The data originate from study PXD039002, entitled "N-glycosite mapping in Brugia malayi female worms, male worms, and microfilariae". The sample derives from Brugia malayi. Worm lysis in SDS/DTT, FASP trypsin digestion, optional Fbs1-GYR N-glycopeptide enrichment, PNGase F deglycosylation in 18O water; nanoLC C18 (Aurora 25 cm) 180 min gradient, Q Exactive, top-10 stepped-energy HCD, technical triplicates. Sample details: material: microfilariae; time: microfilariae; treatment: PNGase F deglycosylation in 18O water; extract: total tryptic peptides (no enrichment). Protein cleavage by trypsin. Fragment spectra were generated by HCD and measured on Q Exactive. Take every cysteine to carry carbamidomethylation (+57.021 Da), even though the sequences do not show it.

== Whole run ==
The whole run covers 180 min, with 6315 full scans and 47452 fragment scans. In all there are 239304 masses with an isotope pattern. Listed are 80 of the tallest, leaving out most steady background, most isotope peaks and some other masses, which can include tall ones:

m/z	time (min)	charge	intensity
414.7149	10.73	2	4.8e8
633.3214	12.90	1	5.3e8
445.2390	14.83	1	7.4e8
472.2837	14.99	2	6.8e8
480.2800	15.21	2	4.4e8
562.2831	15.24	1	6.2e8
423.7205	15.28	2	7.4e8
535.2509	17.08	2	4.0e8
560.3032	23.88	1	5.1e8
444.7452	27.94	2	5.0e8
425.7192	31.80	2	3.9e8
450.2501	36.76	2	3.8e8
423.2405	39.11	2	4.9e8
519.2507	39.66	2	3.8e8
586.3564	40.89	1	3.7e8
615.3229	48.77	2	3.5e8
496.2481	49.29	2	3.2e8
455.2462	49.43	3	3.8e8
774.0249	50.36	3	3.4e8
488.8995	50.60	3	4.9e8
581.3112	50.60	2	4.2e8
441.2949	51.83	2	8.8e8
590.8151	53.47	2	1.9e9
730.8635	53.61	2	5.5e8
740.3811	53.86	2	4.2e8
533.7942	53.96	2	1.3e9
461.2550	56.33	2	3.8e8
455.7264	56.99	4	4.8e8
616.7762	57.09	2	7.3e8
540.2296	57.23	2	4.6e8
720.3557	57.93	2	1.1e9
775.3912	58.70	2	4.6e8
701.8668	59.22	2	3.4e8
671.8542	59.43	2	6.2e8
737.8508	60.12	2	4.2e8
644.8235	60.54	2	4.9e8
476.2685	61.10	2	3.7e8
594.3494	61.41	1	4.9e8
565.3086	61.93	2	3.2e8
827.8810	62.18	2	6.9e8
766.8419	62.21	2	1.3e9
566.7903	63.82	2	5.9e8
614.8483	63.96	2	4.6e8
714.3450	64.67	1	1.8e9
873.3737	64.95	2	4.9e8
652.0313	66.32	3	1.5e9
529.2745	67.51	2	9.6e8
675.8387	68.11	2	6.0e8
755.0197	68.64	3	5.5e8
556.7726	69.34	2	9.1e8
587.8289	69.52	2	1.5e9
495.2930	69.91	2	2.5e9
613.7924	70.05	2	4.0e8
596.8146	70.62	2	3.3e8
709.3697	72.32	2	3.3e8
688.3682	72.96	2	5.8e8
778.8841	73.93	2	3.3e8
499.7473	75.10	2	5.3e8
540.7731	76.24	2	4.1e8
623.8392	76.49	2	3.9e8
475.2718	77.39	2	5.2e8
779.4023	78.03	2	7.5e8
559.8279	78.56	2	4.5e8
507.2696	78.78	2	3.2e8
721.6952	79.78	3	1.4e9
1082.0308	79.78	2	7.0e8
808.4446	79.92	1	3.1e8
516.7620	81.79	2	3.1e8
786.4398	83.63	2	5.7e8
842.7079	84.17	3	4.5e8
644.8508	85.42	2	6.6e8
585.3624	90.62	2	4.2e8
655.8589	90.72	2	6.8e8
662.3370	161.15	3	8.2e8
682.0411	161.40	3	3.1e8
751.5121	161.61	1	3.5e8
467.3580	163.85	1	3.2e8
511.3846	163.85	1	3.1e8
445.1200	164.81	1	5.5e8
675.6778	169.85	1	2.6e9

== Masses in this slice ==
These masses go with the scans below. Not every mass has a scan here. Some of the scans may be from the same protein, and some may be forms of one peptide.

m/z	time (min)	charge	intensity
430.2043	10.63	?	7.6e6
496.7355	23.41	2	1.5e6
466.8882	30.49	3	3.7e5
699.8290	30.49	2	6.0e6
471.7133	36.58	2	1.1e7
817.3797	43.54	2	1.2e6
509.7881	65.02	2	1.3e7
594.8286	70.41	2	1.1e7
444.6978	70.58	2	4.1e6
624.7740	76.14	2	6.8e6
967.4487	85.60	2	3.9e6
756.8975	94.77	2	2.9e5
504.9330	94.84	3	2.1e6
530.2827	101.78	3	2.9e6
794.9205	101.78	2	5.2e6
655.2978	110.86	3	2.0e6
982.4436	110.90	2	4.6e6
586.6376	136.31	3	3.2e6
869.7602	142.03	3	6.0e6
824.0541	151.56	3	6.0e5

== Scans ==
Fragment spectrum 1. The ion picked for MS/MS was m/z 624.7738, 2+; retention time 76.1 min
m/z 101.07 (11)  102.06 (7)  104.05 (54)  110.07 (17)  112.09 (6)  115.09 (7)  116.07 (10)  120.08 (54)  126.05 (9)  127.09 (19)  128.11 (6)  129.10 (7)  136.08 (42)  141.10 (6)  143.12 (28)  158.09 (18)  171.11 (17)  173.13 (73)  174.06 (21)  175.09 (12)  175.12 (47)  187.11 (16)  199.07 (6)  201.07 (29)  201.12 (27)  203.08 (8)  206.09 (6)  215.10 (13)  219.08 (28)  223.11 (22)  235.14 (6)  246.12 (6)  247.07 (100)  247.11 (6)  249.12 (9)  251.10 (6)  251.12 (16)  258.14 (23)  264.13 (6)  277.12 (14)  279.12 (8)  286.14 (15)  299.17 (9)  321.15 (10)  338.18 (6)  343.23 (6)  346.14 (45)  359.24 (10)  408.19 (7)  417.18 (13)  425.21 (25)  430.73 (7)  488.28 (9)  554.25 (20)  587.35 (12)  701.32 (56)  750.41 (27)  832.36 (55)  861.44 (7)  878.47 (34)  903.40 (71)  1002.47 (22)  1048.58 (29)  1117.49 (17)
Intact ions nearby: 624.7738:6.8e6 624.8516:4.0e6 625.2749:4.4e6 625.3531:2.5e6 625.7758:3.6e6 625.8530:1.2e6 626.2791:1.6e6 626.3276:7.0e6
Sequence: MDVAMFESYR - 99%
What each peak is:
- 102.06: Imm-E
- 104.05: Imm-M
- 112.09: Imm-R-NH3
- 120.08: Imm-F
- 136.08: Imm-Y
- 143.12: internal-VA-CO
- 158.09: y1-NH3+
- 171.11: internal-VA
- 175.09: internal-AM-CO
- 175.12: y1+
- 187.11: internal-DV-CO
- 203.08: internal-AM
- 215.10: internal-DV
- 219.08: a2+
- 223.11: internal-SY-CO
- 247.07: b2+
- 249.12: internal-FE-CO
- 251.10: internal-SY
- 251.12: internal-MF-CO
- 277.12: internal-FE
- 279.12: internal-MF
- 286.14: internal-DVA
- 321.15: y2-NH3+
- 338.18: y2+
- 346.14: b3+
- 408.19: y3-NH3+
- 417.18: b4+
- 425.21: y3+
- 554.25: y4+
- 701.32: y5+
- 832.36: y6+
- 903.40: y7+
- 1002.47: y8+
- 1117.49: y9+

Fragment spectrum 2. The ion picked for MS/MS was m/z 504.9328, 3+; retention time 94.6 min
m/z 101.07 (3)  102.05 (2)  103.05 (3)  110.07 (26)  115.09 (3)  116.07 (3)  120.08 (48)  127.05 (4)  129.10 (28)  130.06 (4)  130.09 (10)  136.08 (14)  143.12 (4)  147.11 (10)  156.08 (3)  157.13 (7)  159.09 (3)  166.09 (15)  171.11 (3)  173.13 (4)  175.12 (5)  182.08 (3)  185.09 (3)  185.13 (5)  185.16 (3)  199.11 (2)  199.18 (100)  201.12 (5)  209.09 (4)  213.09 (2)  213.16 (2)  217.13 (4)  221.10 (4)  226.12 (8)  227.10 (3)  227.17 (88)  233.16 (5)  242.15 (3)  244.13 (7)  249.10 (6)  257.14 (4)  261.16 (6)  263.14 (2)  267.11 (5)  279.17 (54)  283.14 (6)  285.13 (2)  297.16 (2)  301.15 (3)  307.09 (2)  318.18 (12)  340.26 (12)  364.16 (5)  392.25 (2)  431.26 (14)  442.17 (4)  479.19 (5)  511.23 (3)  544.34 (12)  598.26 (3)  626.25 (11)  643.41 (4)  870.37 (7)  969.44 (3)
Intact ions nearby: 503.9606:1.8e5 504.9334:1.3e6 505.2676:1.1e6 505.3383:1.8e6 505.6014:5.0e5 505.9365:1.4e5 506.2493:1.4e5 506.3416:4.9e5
Sequence: DPEHFPFVLLGNK - 99%
What each peak is:
- 102.05: Imm-E
- 110.07: Imm-H
- 120.08: Imm-F
- 129.10: y1-H2O+
- 130.09: y1-NH3+
- 147.11: y1+
- 185.09: a2+
- 213.09: b2+
- 244.13: y2-NH3+
- 261.16: y2+
- 301.15: y3-NH3+
- 318.18: y3+
- 364.16: internal-PEH
- 431.26: y4+
- 479.19: b4+
- 511.23: internal-PEHF
- 544.34: y5+
- 598.26: a5+
- 626.25: b5+
- 643.41: y6+
- 870.37: b7+
- 969.44: b8+

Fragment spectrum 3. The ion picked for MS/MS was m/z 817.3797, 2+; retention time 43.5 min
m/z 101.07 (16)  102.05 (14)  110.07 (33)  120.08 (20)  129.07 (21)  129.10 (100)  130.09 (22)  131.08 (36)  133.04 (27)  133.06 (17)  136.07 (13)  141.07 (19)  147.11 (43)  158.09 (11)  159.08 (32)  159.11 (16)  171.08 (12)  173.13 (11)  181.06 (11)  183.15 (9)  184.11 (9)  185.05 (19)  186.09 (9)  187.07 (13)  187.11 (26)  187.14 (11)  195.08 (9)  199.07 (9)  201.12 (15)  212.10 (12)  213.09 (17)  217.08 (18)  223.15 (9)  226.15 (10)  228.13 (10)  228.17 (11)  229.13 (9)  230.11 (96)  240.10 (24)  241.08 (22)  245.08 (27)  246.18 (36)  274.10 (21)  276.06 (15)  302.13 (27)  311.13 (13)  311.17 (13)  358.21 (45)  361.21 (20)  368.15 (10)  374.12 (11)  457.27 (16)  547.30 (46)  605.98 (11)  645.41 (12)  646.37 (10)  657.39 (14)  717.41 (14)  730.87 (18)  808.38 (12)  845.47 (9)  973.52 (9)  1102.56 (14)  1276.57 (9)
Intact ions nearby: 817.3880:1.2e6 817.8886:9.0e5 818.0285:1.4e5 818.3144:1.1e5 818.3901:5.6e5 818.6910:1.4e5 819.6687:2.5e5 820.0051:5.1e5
Sequence: SADEEEQQAVSVDVK - 99%
What each peak is:
- 101.07: Imm-Q
- 102.05: Imm-E
- 129.10: y1-H2O+
- 130.09: y1-NH3+
- 131.08: a2+
- 141.07: b2-H2O+
- 147.11: y1+
- 159.08: b2+
- 228.17: y2-H2O+
- 246.18: y2+
- 274.10: b3+
- 302.13: internal-SVD
- 361.21: y3+
- 374.12: internal-DEE
- 547.30: y5+
- 646.37: y6+
- 717.41: y7+
- 845.47: y8+
- 973.52: y9+
- 1102.56: y10+

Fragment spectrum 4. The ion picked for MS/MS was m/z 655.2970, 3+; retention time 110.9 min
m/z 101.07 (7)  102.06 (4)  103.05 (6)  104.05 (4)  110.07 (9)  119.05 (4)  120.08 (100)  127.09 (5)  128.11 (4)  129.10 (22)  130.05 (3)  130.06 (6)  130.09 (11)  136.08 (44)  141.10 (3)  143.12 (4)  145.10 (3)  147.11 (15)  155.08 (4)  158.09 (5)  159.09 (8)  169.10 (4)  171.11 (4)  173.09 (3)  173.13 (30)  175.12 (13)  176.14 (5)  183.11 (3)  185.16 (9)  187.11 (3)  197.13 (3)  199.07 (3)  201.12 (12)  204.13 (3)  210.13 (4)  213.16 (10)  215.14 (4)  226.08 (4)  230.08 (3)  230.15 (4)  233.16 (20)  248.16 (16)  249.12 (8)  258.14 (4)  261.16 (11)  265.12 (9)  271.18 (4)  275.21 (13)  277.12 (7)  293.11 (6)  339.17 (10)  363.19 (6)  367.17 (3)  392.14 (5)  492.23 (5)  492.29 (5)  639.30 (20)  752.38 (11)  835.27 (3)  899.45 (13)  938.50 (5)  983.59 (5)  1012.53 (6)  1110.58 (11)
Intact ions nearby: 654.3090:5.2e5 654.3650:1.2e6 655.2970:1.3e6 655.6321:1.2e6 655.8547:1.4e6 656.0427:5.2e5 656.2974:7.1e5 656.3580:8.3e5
Sequence: YEENDDSVLFLFEDTK - 99%
What each peak is:
- 102.06: Imm-E
- 120.08: Imm-F
- 129.10: y1-H2O+
- 130.09: y1-NH3+
- 136.08: Imm-Y
- 147.11: y1+
- 169.10: internal-SV-H2O
- 173.09: y3-H2O++
- 185.16: internal-VL-CO
- 187.11: internal-SV
- 213.16: internal-VL
- 230.08: internal-ND
- 230.15: y2-H2O+
- 233.16: internal-LF-CO
- 248.16: y2+
- 249.12: internal-FE-CO
- 261.16: internal-LF
- 265.12: a2+
- 277.12: internal-FE
- 293.11: b2+
- 363.19: y3+
- 392.14: internal-FED
- 492.23: y4+
- 639.30: y5+
- 752.38: y6+
- 835.27: b7-H2O+
- 899.45: y7+
- 1012.53: y8+

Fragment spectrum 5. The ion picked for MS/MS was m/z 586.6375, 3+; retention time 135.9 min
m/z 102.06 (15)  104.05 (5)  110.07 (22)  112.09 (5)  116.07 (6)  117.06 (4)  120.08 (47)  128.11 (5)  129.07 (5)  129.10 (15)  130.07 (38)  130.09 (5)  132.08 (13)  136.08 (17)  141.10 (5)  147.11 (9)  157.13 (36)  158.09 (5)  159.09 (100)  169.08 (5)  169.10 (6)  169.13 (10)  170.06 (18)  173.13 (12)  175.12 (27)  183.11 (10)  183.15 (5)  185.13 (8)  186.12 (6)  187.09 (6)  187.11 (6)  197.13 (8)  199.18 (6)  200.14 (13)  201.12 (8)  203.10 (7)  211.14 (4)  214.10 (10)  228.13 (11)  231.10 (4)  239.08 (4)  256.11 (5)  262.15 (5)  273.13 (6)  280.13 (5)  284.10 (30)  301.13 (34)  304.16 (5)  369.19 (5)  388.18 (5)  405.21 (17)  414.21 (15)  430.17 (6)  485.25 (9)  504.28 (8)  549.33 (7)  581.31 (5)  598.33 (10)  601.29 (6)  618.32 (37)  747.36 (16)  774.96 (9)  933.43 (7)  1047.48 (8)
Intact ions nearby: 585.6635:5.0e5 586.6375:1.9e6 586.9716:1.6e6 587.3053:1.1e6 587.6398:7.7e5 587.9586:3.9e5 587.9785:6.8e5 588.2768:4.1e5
Sequence: no peptide assigned

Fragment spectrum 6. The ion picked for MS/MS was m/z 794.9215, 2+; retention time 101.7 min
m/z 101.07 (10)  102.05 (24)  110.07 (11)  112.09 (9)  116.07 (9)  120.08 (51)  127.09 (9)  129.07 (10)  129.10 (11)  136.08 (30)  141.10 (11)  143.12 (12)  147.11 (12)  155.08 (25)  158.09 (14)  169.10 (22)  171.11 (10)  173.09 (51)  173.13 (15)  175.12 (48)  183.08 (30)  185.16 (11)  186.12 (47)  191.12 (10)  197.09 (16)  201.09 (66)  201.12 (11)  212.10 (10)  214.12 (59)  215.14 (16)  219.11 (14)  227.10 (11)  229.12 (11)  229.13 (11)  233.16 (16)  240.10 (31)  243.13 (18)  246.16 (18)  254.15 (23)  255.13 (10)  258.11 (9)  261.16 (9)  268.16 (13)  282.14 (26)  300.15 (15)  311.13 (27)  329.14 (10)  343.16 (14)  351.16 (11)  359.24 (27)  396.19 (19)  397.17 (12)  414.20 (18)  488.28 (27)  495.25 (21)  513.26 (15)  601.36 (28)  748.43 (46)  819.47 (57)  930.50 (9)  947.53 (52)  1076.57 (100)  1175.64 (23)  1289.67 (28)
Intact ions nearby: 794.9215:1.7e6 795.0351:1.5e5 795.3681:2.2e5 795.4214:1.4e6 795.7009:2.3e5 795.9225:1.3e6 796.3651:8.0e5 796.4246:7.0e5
Sequence: EAVNVEQAFIEIAR - 99%
What each peak is:
- 101.07: Imm-Q
- 102.05: a1+
- 112.09: Imm-R-NH3
- 120.08: Imm-F
- 143.12: internal-AV-CO
- 158.09: y1-NH3+
- 171.11: internal-AV
- 173.09: a2+
- 175.12: y1+
- 183.08: b2-H2O+
- 186.12: internal-VN-CO
- 191.12: internal-AF-CO
- 201.09: b2+
- 201.12: internal-VE-CO
- 214.12: internal-VN
- 215.14: internal-IE-CO
- 219.11: internal-AF
- 229.12: internal-VE
- 229.13: y2-NH3+
- 233.16: internal-FI-CO
- 240.10: internal-EQ-H2O
- 243.13: internal-IE
- 246.16: y2+
- 258.11: internal-EQ
- 261.16: internal-FI
- 282.14: b3-H2O+
- 300.15: b3+
- 311.13: internal-EQA-H2O
- 329.14: internal-EQA
- 343.16: internal-NVE
- 359.24: y3+
- 396.19: b4-H2O+
- 397.17: b4-NH3+
- 414.20: b4+
- 488.28: y4+
- 495.25: b5-H2O+
- 513.26: b5+
- 601.36: y5+
- 748.43: y6+
- 819.47: y7+
- 930.50: y8-NH3+
- 947.53: y8+
- 1076.57: y9+
- 1175.64: y10+
- 1289.67: y11+

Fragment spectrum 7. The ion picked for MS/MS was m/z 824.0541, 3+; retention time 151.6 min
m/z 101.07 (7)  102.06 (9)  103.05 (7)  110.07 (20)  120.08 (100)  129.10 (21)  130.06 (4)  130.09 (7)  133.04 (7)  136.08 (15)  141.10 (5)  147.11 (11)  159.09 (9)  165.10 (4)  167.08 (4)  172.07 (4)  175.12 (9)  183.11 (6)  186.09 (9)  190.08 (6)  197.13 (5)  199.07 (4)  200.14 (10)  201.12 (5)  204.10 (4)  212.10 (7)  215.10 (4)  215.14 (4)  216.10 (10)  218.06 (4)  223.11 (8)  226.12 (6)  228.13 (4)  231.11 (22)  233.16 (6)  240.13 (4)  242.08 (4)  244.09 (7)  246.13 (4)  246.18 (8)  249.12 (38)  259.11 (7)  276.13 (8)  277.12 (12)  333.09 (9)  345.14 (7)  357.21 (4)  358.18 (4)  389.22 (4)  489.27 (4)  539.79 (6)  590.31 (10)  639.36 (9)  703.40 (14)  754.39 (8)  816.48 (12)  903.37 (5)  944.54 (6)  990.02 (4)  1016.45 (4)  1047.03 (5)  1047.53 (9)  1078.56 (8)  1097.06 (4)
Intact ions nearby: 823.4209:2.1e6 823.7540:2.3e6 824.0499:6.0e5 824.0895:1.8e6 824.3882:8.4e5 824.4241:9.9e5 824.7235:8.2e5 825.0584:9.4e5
Sequence: LDQHYMDIFNDPNIDGFFLR - 90%
What each peak is:
- 101.07: Imm-Q
- 110.07: Imm-H
- 120.08: Imm-F
- 136.08: Imm-Y
- 175.12: y1+
- 201.12: a2+
- 539.79: y9++
- 639.36: y5+
- 754.39: y6+
- 903.37: b7+
- 1016.45: b8+
- 1078.56: y9+

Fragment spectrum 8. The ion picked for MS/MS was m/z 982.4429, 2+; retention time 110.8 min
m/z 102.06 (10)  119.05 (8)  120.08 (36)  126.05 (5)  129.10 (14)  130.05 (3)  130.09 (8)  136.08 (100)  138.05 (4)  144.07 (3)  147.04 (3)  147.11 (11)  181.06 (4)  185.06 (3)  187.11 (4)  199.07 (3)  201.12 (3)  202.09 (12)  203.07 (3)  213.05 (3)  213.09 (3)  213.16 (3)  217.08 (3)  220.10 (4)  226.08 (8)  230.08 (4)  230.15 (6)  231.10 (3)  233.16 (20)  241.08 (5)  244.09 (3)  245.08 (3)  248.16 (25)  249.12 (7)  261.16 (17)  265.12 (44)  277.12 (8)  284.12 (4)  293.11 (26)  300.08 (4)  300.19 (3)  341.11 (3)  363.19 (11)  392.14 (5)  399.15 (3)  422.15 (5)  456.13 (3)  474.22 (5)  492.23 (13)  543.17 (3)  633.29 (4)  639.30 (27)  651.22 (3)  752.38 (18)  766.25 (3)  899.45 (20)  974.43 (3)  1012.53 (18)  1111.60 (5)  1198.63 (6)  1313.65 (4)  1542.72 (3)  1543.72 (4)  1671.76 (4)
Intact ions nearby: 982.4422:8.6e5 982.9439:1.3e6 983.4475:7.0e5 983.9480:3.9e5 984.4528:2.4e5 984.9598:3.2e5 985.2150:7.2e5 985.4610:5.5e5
Same neutral mass as scan 4, at another charge and at about the same time. Shared peaks include scan 4's y1+, y2+, y3+, y4+, y5+, y6+, y7+ and y8+.
Sequence: YEENDDSVLFLFEDTK - 99%
What each peak is:
- 102.06: Imm-E
- 120.08: Imm-F
- 129.10: y1-H2O+
- 130.09: y1-NH3+
- 136.08: Imm-Y
- 147.11: y1+
- 185.06: internal-DS-H2O
- 187.11: internal-SV
- 199.07: internal-DT-H2O
- 203.07: internal-DS
- 213.16: internal-VL
- 217.08: internal-DT
- 226.08: internal-EN-H2O
- 230.08: internal-ND
- 230.15: y2-H2O+
- 233.16: internal-LF-CO
- 244.09: internal-EN
- 245.08: internal-ED
- 248.16: y2+
- 249.12: internal-FE-CO
- 261.16: internal-LF
- 265.12: a2+
- 277.12: internal-FE
- 293.11: b2+
- 300.19: internal-SVL
- 363.19: y3+
- 392.14: internal-FED
- 422.15: b3+
- 474.22: y4-H2O+
- 492.23: y4+
- 639.30: y5+
- 651.22: b5+
- 752.38: y6+
- 766.25: b6+
- 899.45: y7+
- 1012.53: y8+
- 1111.60: y9+
- 1198.63: y10+
- 1313.65: y11+
- 1542.72: y13+
- 1543.72: y13+ iso1
- 1671.76: y14+

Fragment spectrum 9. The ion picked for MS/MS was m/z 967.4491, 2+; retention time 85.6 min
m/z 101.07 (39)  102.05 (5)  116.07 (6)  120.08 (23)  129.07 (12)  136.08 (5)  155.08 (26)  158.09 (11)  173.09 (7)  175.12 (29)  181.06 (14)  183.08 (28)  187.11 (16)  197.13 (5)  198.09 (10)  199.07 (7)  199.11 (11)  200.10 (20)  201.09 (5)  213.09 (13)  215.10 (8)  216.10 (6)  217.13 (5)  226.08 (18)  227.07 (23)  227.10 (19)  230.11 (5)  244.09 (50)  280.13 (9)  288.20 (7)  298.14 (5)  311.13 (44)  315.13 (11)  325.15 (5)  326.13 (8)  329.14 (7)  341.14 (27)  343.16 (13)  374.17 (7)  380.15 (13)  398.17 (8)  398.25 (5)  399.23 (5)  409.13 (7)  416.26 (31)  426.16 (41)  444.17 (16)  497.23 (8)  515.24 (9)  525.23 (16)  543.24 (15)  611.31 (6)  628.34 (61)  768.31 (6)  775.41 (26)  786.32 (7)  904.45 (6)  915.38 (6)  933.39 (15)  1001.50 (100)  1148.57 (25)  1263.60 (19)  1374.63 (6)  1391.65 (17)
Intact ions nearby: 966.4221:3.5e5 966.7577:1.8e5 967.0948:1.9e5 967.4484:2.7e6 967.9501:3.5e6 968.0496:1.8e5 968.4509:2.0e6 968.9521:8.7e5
Sequence: EAQDVQDFPEFPDQIR - 99%
What each peak is:
- 101.07: Imm-Q
- 102.05: a1+
- 120.08: Imm-F
- 158.09: y1-NH3+
- 173.09: a2+
- 175.12: y1+
- 183.08: b2-H2O+
- 187.11: internal-DV-CO
- 199.11: internal-PE-CO
- 200.10: internal-AQ
- 201.09: b2+
- 213.09: internal-PD
- 215.10: internal-DV
- 216.10: internal-QD-CO
- 227.10: internal-PE
- 244.09: internal-QD
- 288.20: y2+
- 311.13: b3-H2O+
- 315.13: internal-AQD
- 329.14: b3+
- 341.14: internal-PDQ
- 343.16: internal-QDV
- 374.17: internal-FPE
- 398.25: y3-H2O+
- 399.23: y3-NH3+
- 416.26: y3+
- 426.16: b4-H2O+
- 444.17: b4+
- 515.24: a5+
- 525.23: b5-H2O+
- 543.24: b5+
- 611.31: y5-NH3+
- 628.34: y5+
- 768.31: b7-H2O+
- 775.41: y6+
- 786.32: b7+
- 904.45: y7+
- 915.38: b8-H2O+
- 933.39: b8+
- 1001.50: y8+
- 1148.57: y9+
- 1263.60: y10+
- 1374.63: y11-NH3+
- 1391.65: y11+

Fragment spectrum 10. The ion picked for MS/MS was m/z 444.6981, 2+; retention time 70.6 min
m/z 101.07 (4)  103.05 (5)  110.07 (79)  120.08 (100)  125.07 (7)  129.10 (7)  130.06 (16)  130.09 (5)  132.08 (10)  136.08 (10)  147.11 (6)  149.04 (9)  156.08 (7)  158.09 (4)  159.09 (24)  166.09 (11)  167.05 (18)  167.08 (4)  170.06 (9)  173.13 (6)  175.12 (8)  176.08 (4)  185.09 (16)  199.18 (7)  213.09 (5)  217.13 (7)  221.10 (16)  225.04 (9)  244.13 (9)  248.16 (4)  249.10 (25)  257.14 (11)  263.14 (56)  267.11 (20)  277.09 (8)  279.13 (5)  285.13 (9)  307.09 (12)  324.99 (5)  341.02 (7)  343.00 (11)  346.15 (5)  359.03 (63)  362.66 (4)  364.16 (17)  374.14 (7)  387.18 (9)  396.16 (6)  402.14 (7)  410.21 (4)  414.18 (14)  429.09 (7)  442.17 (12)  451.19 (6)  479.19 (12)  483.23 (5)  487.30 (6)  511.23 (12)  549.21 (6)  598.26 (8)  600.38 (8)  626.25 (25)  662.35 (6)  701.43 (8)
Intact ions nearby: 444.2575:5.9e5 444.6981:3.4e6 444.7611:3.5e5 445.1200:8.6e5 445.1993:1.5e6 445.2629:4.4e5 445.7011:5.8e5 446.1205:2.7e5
Compared with scan 2, this peptide measures about 624.39 Da lighter. Shared peaks include that scan's b2+, b4+ and b5+.
Sequence: DPEHFPF - 95%
What each peak is:
- 110.07: Imm-H
- 120.08: Imm-F
- 166.09: y1+
- 185.09: a2+
- 213.09: b2+
- 263.14: y2+
- 346.15: internal-PEH-H2O
- 364.16: internal-PEH
- 387.18: y6++
- 396.16: internal-EHF-H2O
- 410.21: y3+
- 414.18: internal-EHF
- 451.19: a4+
- 479.19: b4+
- 511.23: internal-PEHF
- 598.26: a5+
- 626.25: b5+

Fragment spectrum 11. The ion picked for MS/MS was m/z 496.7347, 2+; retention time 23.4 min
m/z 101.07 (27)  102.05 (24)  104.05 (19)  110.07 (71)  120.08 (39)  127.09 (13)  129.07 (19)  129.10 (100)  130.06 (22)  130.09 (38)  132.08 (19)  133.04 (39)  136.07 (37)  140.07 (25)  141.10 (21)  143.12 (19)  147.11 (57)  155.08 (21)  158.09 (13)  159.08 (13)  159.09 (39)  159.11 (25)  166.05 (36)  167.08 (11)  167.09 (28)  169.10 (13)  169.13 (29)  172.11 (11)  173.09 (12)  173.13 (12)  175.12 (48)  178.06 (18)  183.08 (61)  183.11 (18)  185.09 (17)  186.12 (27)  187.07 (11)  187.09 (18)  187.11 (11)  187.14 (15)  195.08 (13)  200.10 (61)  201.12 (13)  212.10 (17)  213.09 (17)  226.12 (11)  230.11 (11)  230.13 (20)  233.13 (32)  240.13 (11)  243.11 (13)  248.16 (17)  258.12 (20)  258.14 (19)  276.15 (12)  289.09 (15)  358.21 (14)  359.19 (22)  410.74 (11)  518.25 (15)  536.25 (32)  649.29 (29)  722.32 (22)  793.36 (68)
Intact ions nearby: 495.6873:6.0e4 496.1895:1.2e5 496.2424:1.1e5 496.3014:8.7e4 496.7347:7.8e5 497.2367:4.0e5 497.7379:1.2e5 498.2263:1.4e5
Sequence: AQAWCQTK - 99%
What each peak is:
- 101.07: Imm-Q
- 129.10: y1-H2O+
- 130.09: y1-NH3+
- 133.04: Imm-C(cam)
- 147.11: y1+
- 159.09: Imm-W
- 172.11: a2+
- 183.08: b2-NH3+
- 200.10: b2+
- 248.16: y2+
- 358.21: y3-H2O+
- 359.19: y3-NH3+
- 536.25: y4+
- 722.32: y5+
- 793.36: y6+

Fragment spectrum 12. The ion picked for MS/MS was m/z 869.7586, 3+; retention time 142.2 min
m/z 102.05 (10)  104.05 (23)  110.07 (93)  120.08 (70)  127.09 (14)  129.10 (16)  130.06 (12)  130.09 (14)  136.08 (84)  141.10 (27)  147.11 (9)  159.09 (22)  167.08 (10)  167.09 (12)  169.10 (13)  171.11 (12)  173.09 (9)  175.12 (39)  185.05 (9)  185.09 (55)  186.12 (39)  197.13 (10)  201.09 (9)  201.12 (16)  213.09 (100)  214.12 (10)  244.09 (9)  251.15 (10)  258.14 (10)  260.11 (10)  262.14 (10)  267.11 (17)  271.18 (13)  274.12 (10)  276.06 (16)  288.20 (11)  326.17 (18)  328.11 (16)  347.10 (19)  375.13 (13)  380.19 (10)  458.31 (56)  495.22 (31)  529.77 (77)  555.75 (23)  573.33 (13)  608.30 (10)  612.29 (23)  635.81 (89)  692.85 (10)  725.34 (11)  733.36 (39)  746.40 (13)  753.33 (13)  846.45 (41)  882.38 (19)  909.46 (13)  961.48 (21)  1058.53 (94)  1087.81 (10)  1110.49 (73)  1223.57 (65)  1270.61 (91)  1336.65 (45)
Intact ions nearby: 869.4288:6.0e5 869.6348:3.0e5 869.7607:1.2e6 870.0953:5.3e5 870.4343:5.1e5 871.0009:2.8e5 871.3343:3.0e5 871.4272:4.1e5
Sequence: GAMQDLHELDIIPDPDICDAVLR isolated at M+1 - 99%
What each peak is:
- 102.05: Imm-E
- 104.05: Imm-M
- 110.07: Imm-H
- 171.11: internal-AV
- 175.12: y1+
- 185.09: internal-PD-CO
- 213.09: internal-PD
- 244.09: internal-QD
- 251.15: internal-LH
- 260.11: b3+
- 267.11: internal-HE
- 271.18: y2-NH3+
- 274.12: internal-IC
- 276.06: internal-CD
- 288.20: y2+
- 326.17: internal-IPD
- 328.11: internal-DPD
- 347.10: internal-CDA
- 375.13: internal-MQD
- 380.19: internal-LHE
- 458.31: y4+
- 495.22: internal-DLHE
- 529.77: y9++
- 555.75: b10++
- 573.33: y5+
- 612.29: b11++
- 635.81: y11++
- 725.34: a7+
- 733.36: y6+
- 753.33: b7+
- 846.45: y7+
- 882.38: b8+
- 961.48: y8+
- 1058.53: y9+
- 1110.49: b10+
- 1223.57: b11+
- 1270.61: y11+
- 1336.65: b12+

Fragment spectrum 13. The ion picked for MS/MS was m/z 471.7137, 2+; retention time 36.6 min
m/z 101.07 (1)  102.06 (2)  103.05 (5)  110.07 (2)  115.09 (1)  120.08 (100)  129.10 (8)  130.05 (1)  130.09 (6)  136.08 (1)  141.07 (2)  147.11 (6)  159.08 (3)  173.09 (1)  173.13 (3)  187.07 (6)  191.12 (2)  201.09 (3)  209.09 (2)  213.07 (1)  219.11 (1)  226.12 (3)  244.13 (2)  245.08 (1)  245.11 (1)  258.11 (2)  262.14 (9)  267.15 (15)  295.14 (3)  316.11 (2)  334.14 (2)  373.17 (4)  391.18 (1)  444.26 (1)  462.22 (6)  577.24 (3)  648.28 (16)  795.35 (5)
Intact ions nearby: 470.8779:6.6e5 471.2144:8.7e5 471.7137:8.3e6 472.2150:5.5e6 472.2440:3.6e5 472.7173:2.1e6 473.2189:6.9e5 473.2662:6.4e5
Sequence: FFADAEDK - 99%
What each peak is:
- 102.06: Imm-E
- 120.08: Imm-F
- 129.10: y1-H2O+
- 130.09: y1-NH3+
- 147.11: y1+
- 159.08: internal-AD-CO
- 173.09: internal-AE-CO
- 187.07: internal-AD
- 191.12: internal-FA-CO
- 201.09: internal-AE
- 219.11: internal-FA
- 244.13: y2-H2O+
- 245.08: internal-ED
- 245.11: y2-NH3+
- 258.11: internal-ADA
- 262.14: y2+
- 267.15: a2+
- 295.14: b2+
- 316.11: internal-DAE
- 334.14: internal-FAD
- 373.17: y3-H2O+
- 391.18: y3+
- 462.22: y4+
- 577.24: y5+
- 648.28: y6+
- 795.35: y7+

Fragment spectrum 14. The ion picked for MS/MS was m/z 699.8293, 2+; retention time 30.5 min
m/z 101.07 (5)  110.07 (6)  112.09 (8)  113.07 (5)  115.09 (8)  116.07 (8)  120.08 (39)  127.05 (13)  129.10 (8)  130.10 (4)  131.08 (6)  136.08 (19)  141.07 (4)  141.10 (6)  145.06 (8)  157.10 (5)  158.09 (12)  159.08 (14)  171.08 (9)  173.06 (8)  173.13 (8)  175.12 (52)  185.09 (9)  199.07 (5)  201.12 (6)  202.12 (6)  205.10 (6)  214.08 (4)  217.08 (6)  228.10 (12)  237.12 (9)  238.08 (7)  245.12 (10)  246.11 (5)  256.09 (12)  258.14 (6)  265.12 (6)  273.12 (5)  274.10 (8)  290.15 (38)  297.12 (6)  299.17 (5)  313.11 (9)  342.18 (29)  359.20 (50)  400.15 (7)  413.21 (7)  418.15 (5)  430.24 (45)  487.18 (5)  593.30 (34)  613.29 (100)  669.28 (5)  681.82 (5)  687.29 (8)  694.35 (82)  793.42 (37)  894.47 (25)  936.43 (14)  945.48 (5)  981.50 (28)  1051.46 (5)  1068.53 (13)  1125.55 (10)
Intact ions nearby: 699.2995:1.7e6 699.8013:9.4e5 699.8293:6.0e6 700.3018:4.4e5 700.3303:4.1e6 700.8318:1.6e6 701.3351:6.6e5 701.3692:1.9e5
Sequence: GDTGSSTVTYAPSR - 99%
What each peak is:
- 112.09: Imm-R-NH3
- 131.08: internal-TG-CO
- 136.08: Imm-Y
- 141.07: internal-TG-H2O
- 145.06: a2+
- 157.10: internal-PS-CO
- 158.09: y1-NH3+
- 159.08: internal-TG
- 173.06: b2+
- 173.13: internal-TV-CO
- 175.12: y1+
- 185.09: internal-PS
- 199.07: internal-DT-H2O
- 201.12: internal-TV
- 217.08: internal-DT
- 237.12: internal-TY-CO
- 245.12: y2-NH3+
- 246.11: a3+
- 256.09: b3-H2O+
- 265.12: internal-TY
- 274.10: b3+
- 313.11: b4-H2O+
- 342.18: y3-NH3+
- 359.20: y3+
- 400.15: b5-H2O+
- 413.21: y4-NH3+
- 418.15: b5+
- 430.24: y4+
- 487.18: b6-H2O+
- 593.30: y5+
- 687.29: b8-H2O+
- 694.35: y6+
- 793.42: y7+
- 894.47: y8+
- 981.50: y9+
- 1068.53: y10+
- 1125.55: y11+

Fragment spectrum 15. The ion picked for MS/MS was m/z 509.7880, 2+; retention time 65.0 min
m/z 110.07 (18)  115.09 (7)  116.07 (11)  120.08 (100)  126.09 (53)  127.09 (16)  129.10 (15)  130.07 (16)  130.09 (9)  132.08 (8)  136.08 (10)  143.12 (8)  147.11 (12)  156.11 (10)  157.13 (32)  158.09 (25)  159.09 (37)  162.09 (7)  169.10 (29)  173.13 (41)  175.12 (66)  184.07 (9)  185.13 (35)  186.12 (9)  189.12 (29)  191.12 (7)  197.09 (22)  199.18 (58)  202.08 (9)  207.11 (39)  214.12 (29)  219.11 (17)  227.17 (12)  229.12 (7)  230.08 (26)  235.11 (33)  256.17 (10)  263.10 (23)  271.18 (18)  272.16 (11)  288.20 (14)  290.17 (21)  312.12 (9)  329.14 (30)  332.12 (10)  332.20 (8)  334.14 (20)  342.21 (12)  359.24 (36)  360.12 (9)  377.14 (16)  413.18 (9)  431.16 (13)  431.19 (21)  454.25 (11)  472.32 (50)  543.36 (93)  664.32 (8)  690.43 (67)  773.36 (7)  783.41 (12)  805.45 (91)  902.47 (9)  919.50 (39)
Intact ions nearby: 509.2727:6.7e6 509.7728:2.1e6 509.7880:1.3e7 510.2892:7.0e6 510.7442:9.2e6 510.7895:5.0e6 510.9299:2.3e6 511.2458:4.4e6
Sequence: VNDFALAIR - 99%
What each peak is:
- 120.08: Imm-F
- 157.13: internal-AL-CO
- 158.09: y1-NH3+
- 175.12: y1+
- 185.13: internal-AL
- 186.12: a2+
- 191.12: internal-FA-CO
- 197.09: b2-NH3+
- 202.08: internal-ND-CO
- 214.12: b2+
- 219.11: internal-FA
- 230.08: internal-ND
- 235.11: internal-DF-CO
- 256.17: internal-ALA
- 263.10: internal-DF
- 271.18: y2-NH3+
- 288.20: y2+
- 312.12: b3-NH3+
- 329.14: b3+
- 332.20: internal-FAL
- 334.14: internal-DFA
- 342.21: y3-NH3+
- 359.24: y3+
- 377.14: internal-NDF
- 472.32: y4+
- 543.36: y5+
- 690.43: y6+
- 805.45: y7+
- 902.47: y8-NH3+
- 919.50: y8+

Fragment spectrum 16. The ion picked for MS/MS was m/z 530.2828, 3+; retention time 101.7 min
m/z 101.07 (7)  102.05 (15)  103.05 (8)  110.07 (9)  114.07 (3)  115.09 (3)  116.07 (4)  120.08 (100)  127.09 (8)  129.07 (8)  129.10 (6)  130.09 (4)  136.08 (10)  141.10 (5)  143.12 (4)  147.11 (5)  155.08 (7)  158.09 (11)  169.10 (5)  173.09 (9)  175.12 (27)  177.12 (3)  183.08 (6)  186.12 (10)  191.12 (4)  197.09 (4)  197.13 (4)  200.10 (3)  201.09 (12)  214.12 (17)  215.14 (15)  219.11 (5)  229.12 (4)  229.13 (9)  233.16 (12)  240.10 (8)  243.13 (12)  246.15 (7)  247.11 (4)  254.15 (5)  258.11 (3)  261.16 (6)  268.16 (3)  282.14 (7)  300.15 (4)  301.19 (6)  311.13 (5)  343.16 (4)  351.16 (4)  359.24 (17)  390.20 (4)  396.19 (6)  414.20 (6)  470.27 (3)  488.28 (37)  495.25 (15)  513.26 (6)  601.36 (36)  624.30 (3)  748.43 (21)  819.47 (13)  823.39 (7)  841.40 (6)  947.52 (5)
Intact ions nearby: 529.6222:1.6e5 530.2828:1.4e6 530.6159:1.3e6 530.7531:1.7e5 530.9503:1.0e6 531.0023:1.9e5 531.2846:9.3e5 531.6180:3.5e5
The same neutral mass as scan 6, at another charge and at about the same time. Recurring here: that scan's y1+, y2+, y3+, y4+, y5+, y6+, y7+ and y8+.
Sequence: EAVNVEQAFIEIAR - 99%
What each peak is:
- 101.07: Imm-Q
- 102.05: a1+
- 120.08: Imm-F
- 158.09: y1-NH3+
- 173.09: a2+
- 175.12: y1+
- 183.08: b2-H2O+
- 186.12: internal-VN-CO
- 191.12: internal-AF-CO
- 200.10: internal-QA
- 201.09: b2+
- 214.12: internal-VN
- 215.14: internal-IE-CO
- 219.11: internal-AF
- 229.12: internal-VE
- 229.13: y2-NH3+
- 233.16: internal-FI-CO
- 240.10: internal-EQ-H2O
- 243.13: internal-IE
- 246.15: y2+
- 258.11: internal-EQ
- 261.16: internal-FI
- 282.14: b3-H2O+
- 300.15: b3+
- 301.19: y5++
- 343.16: internal-NVE
- 359.24: y3+
- 390.20: internal-FIE
- 396.19: b4-H2O+
- 414.20: b4+
- 470.27: y4-H2O+
- 488.28: y4+
- 495.25: b5-H2O+
- 513.26: b5+
- 601.36: y5+
- 624.30: b6-H2O+
- 748.43: y6+
- 819.47: y7+
- 823.39: b8-H2O+
- 841.40: b8+
- 947.52: y8+

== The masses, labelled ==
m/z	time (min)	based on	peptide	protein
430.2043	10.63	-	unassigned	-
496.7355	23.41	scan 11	AQAWCQTK	Bma-rab-7
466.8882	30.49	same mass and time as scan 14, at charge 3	GDTGSSTVTYAPSR	DNA sliding clamp PCNA (A0A1P6C7S2)
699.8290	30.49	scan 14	GDTGSSTVTYAPSR	DNA sliding clamp PCNA (A0A1P6C7S2)
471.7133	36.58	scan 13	FFADAEDK	Bma-cox-5A
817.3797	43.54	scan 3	SADEEEQQAVSVDVK	DNA sliding clamp PCNA (A0A1P6C7S2)
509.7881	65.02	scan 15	VNDFALAIR	Bma-cox-5A
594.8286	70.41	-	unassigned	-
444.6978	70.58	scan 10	DPEHFPF	Bma-rab-7
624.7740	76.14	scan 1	MDVAMFESYR	DNA sliding clamp PCNA (A0A1P6C7S2)
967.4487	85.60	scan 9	EAQDVQDFPEFPDQIR	Bma-rab-7
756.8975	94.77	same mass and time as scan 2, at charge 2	DPEHFPFVLLGNK	Bma-rab-7
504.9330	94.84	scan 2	DPEHFPFVLLGNK	Bma-rab-7
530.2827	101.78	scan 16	EAVNVEQAFIEIAR	Bma-rab-7
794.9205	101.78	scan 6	EAVNVEQAFIEIAR	Bma-rab-7
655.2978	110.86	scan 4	YEENDDSVLFLFEDTK	DNA sliding clamp PCNA (A0A1P6C7S2)
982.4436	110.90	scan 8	YEENDDSVLFLFEDTK	DNA sliding clamp PCNA (A0A1P6C7S2)
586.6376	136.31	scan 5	unassigned	-
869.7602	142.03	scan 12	GAMQDLHELDIIPDPDICDAVLR isolated at M+1	Bma-cox-5A
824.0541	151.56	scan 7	LDQHYMDIFNDPNIDGFFLR	Bma-cox-5A

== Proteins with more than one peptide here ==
- Scans 1, 3, 4, 8 and 14: 4 peptides of DNA sliding clamp PCNA (Bm13877, A0A1P6C7S2). These scans cover residues 52-61, 92-107 and 173-201 of its 264 residues.
- Scans 2, 6, 9, 10, 11 and 16: 5 peptides of BMA-RAB-7, isoform c (Bma-rab-7, A0A1P6BLP4). These scans cover residues 118-130, 144-151, 163-176 and 182-197 of its 212 residues.
- Scans 7, 12, 13 and 15: 4 peptides of Cytochrome c oxidase subunit 5A, mitochondrial (Bma-cox-5A, A0A0H5SBT3). These scans cover residues 32-39, 41-83 and 88-96 of its 167 residues.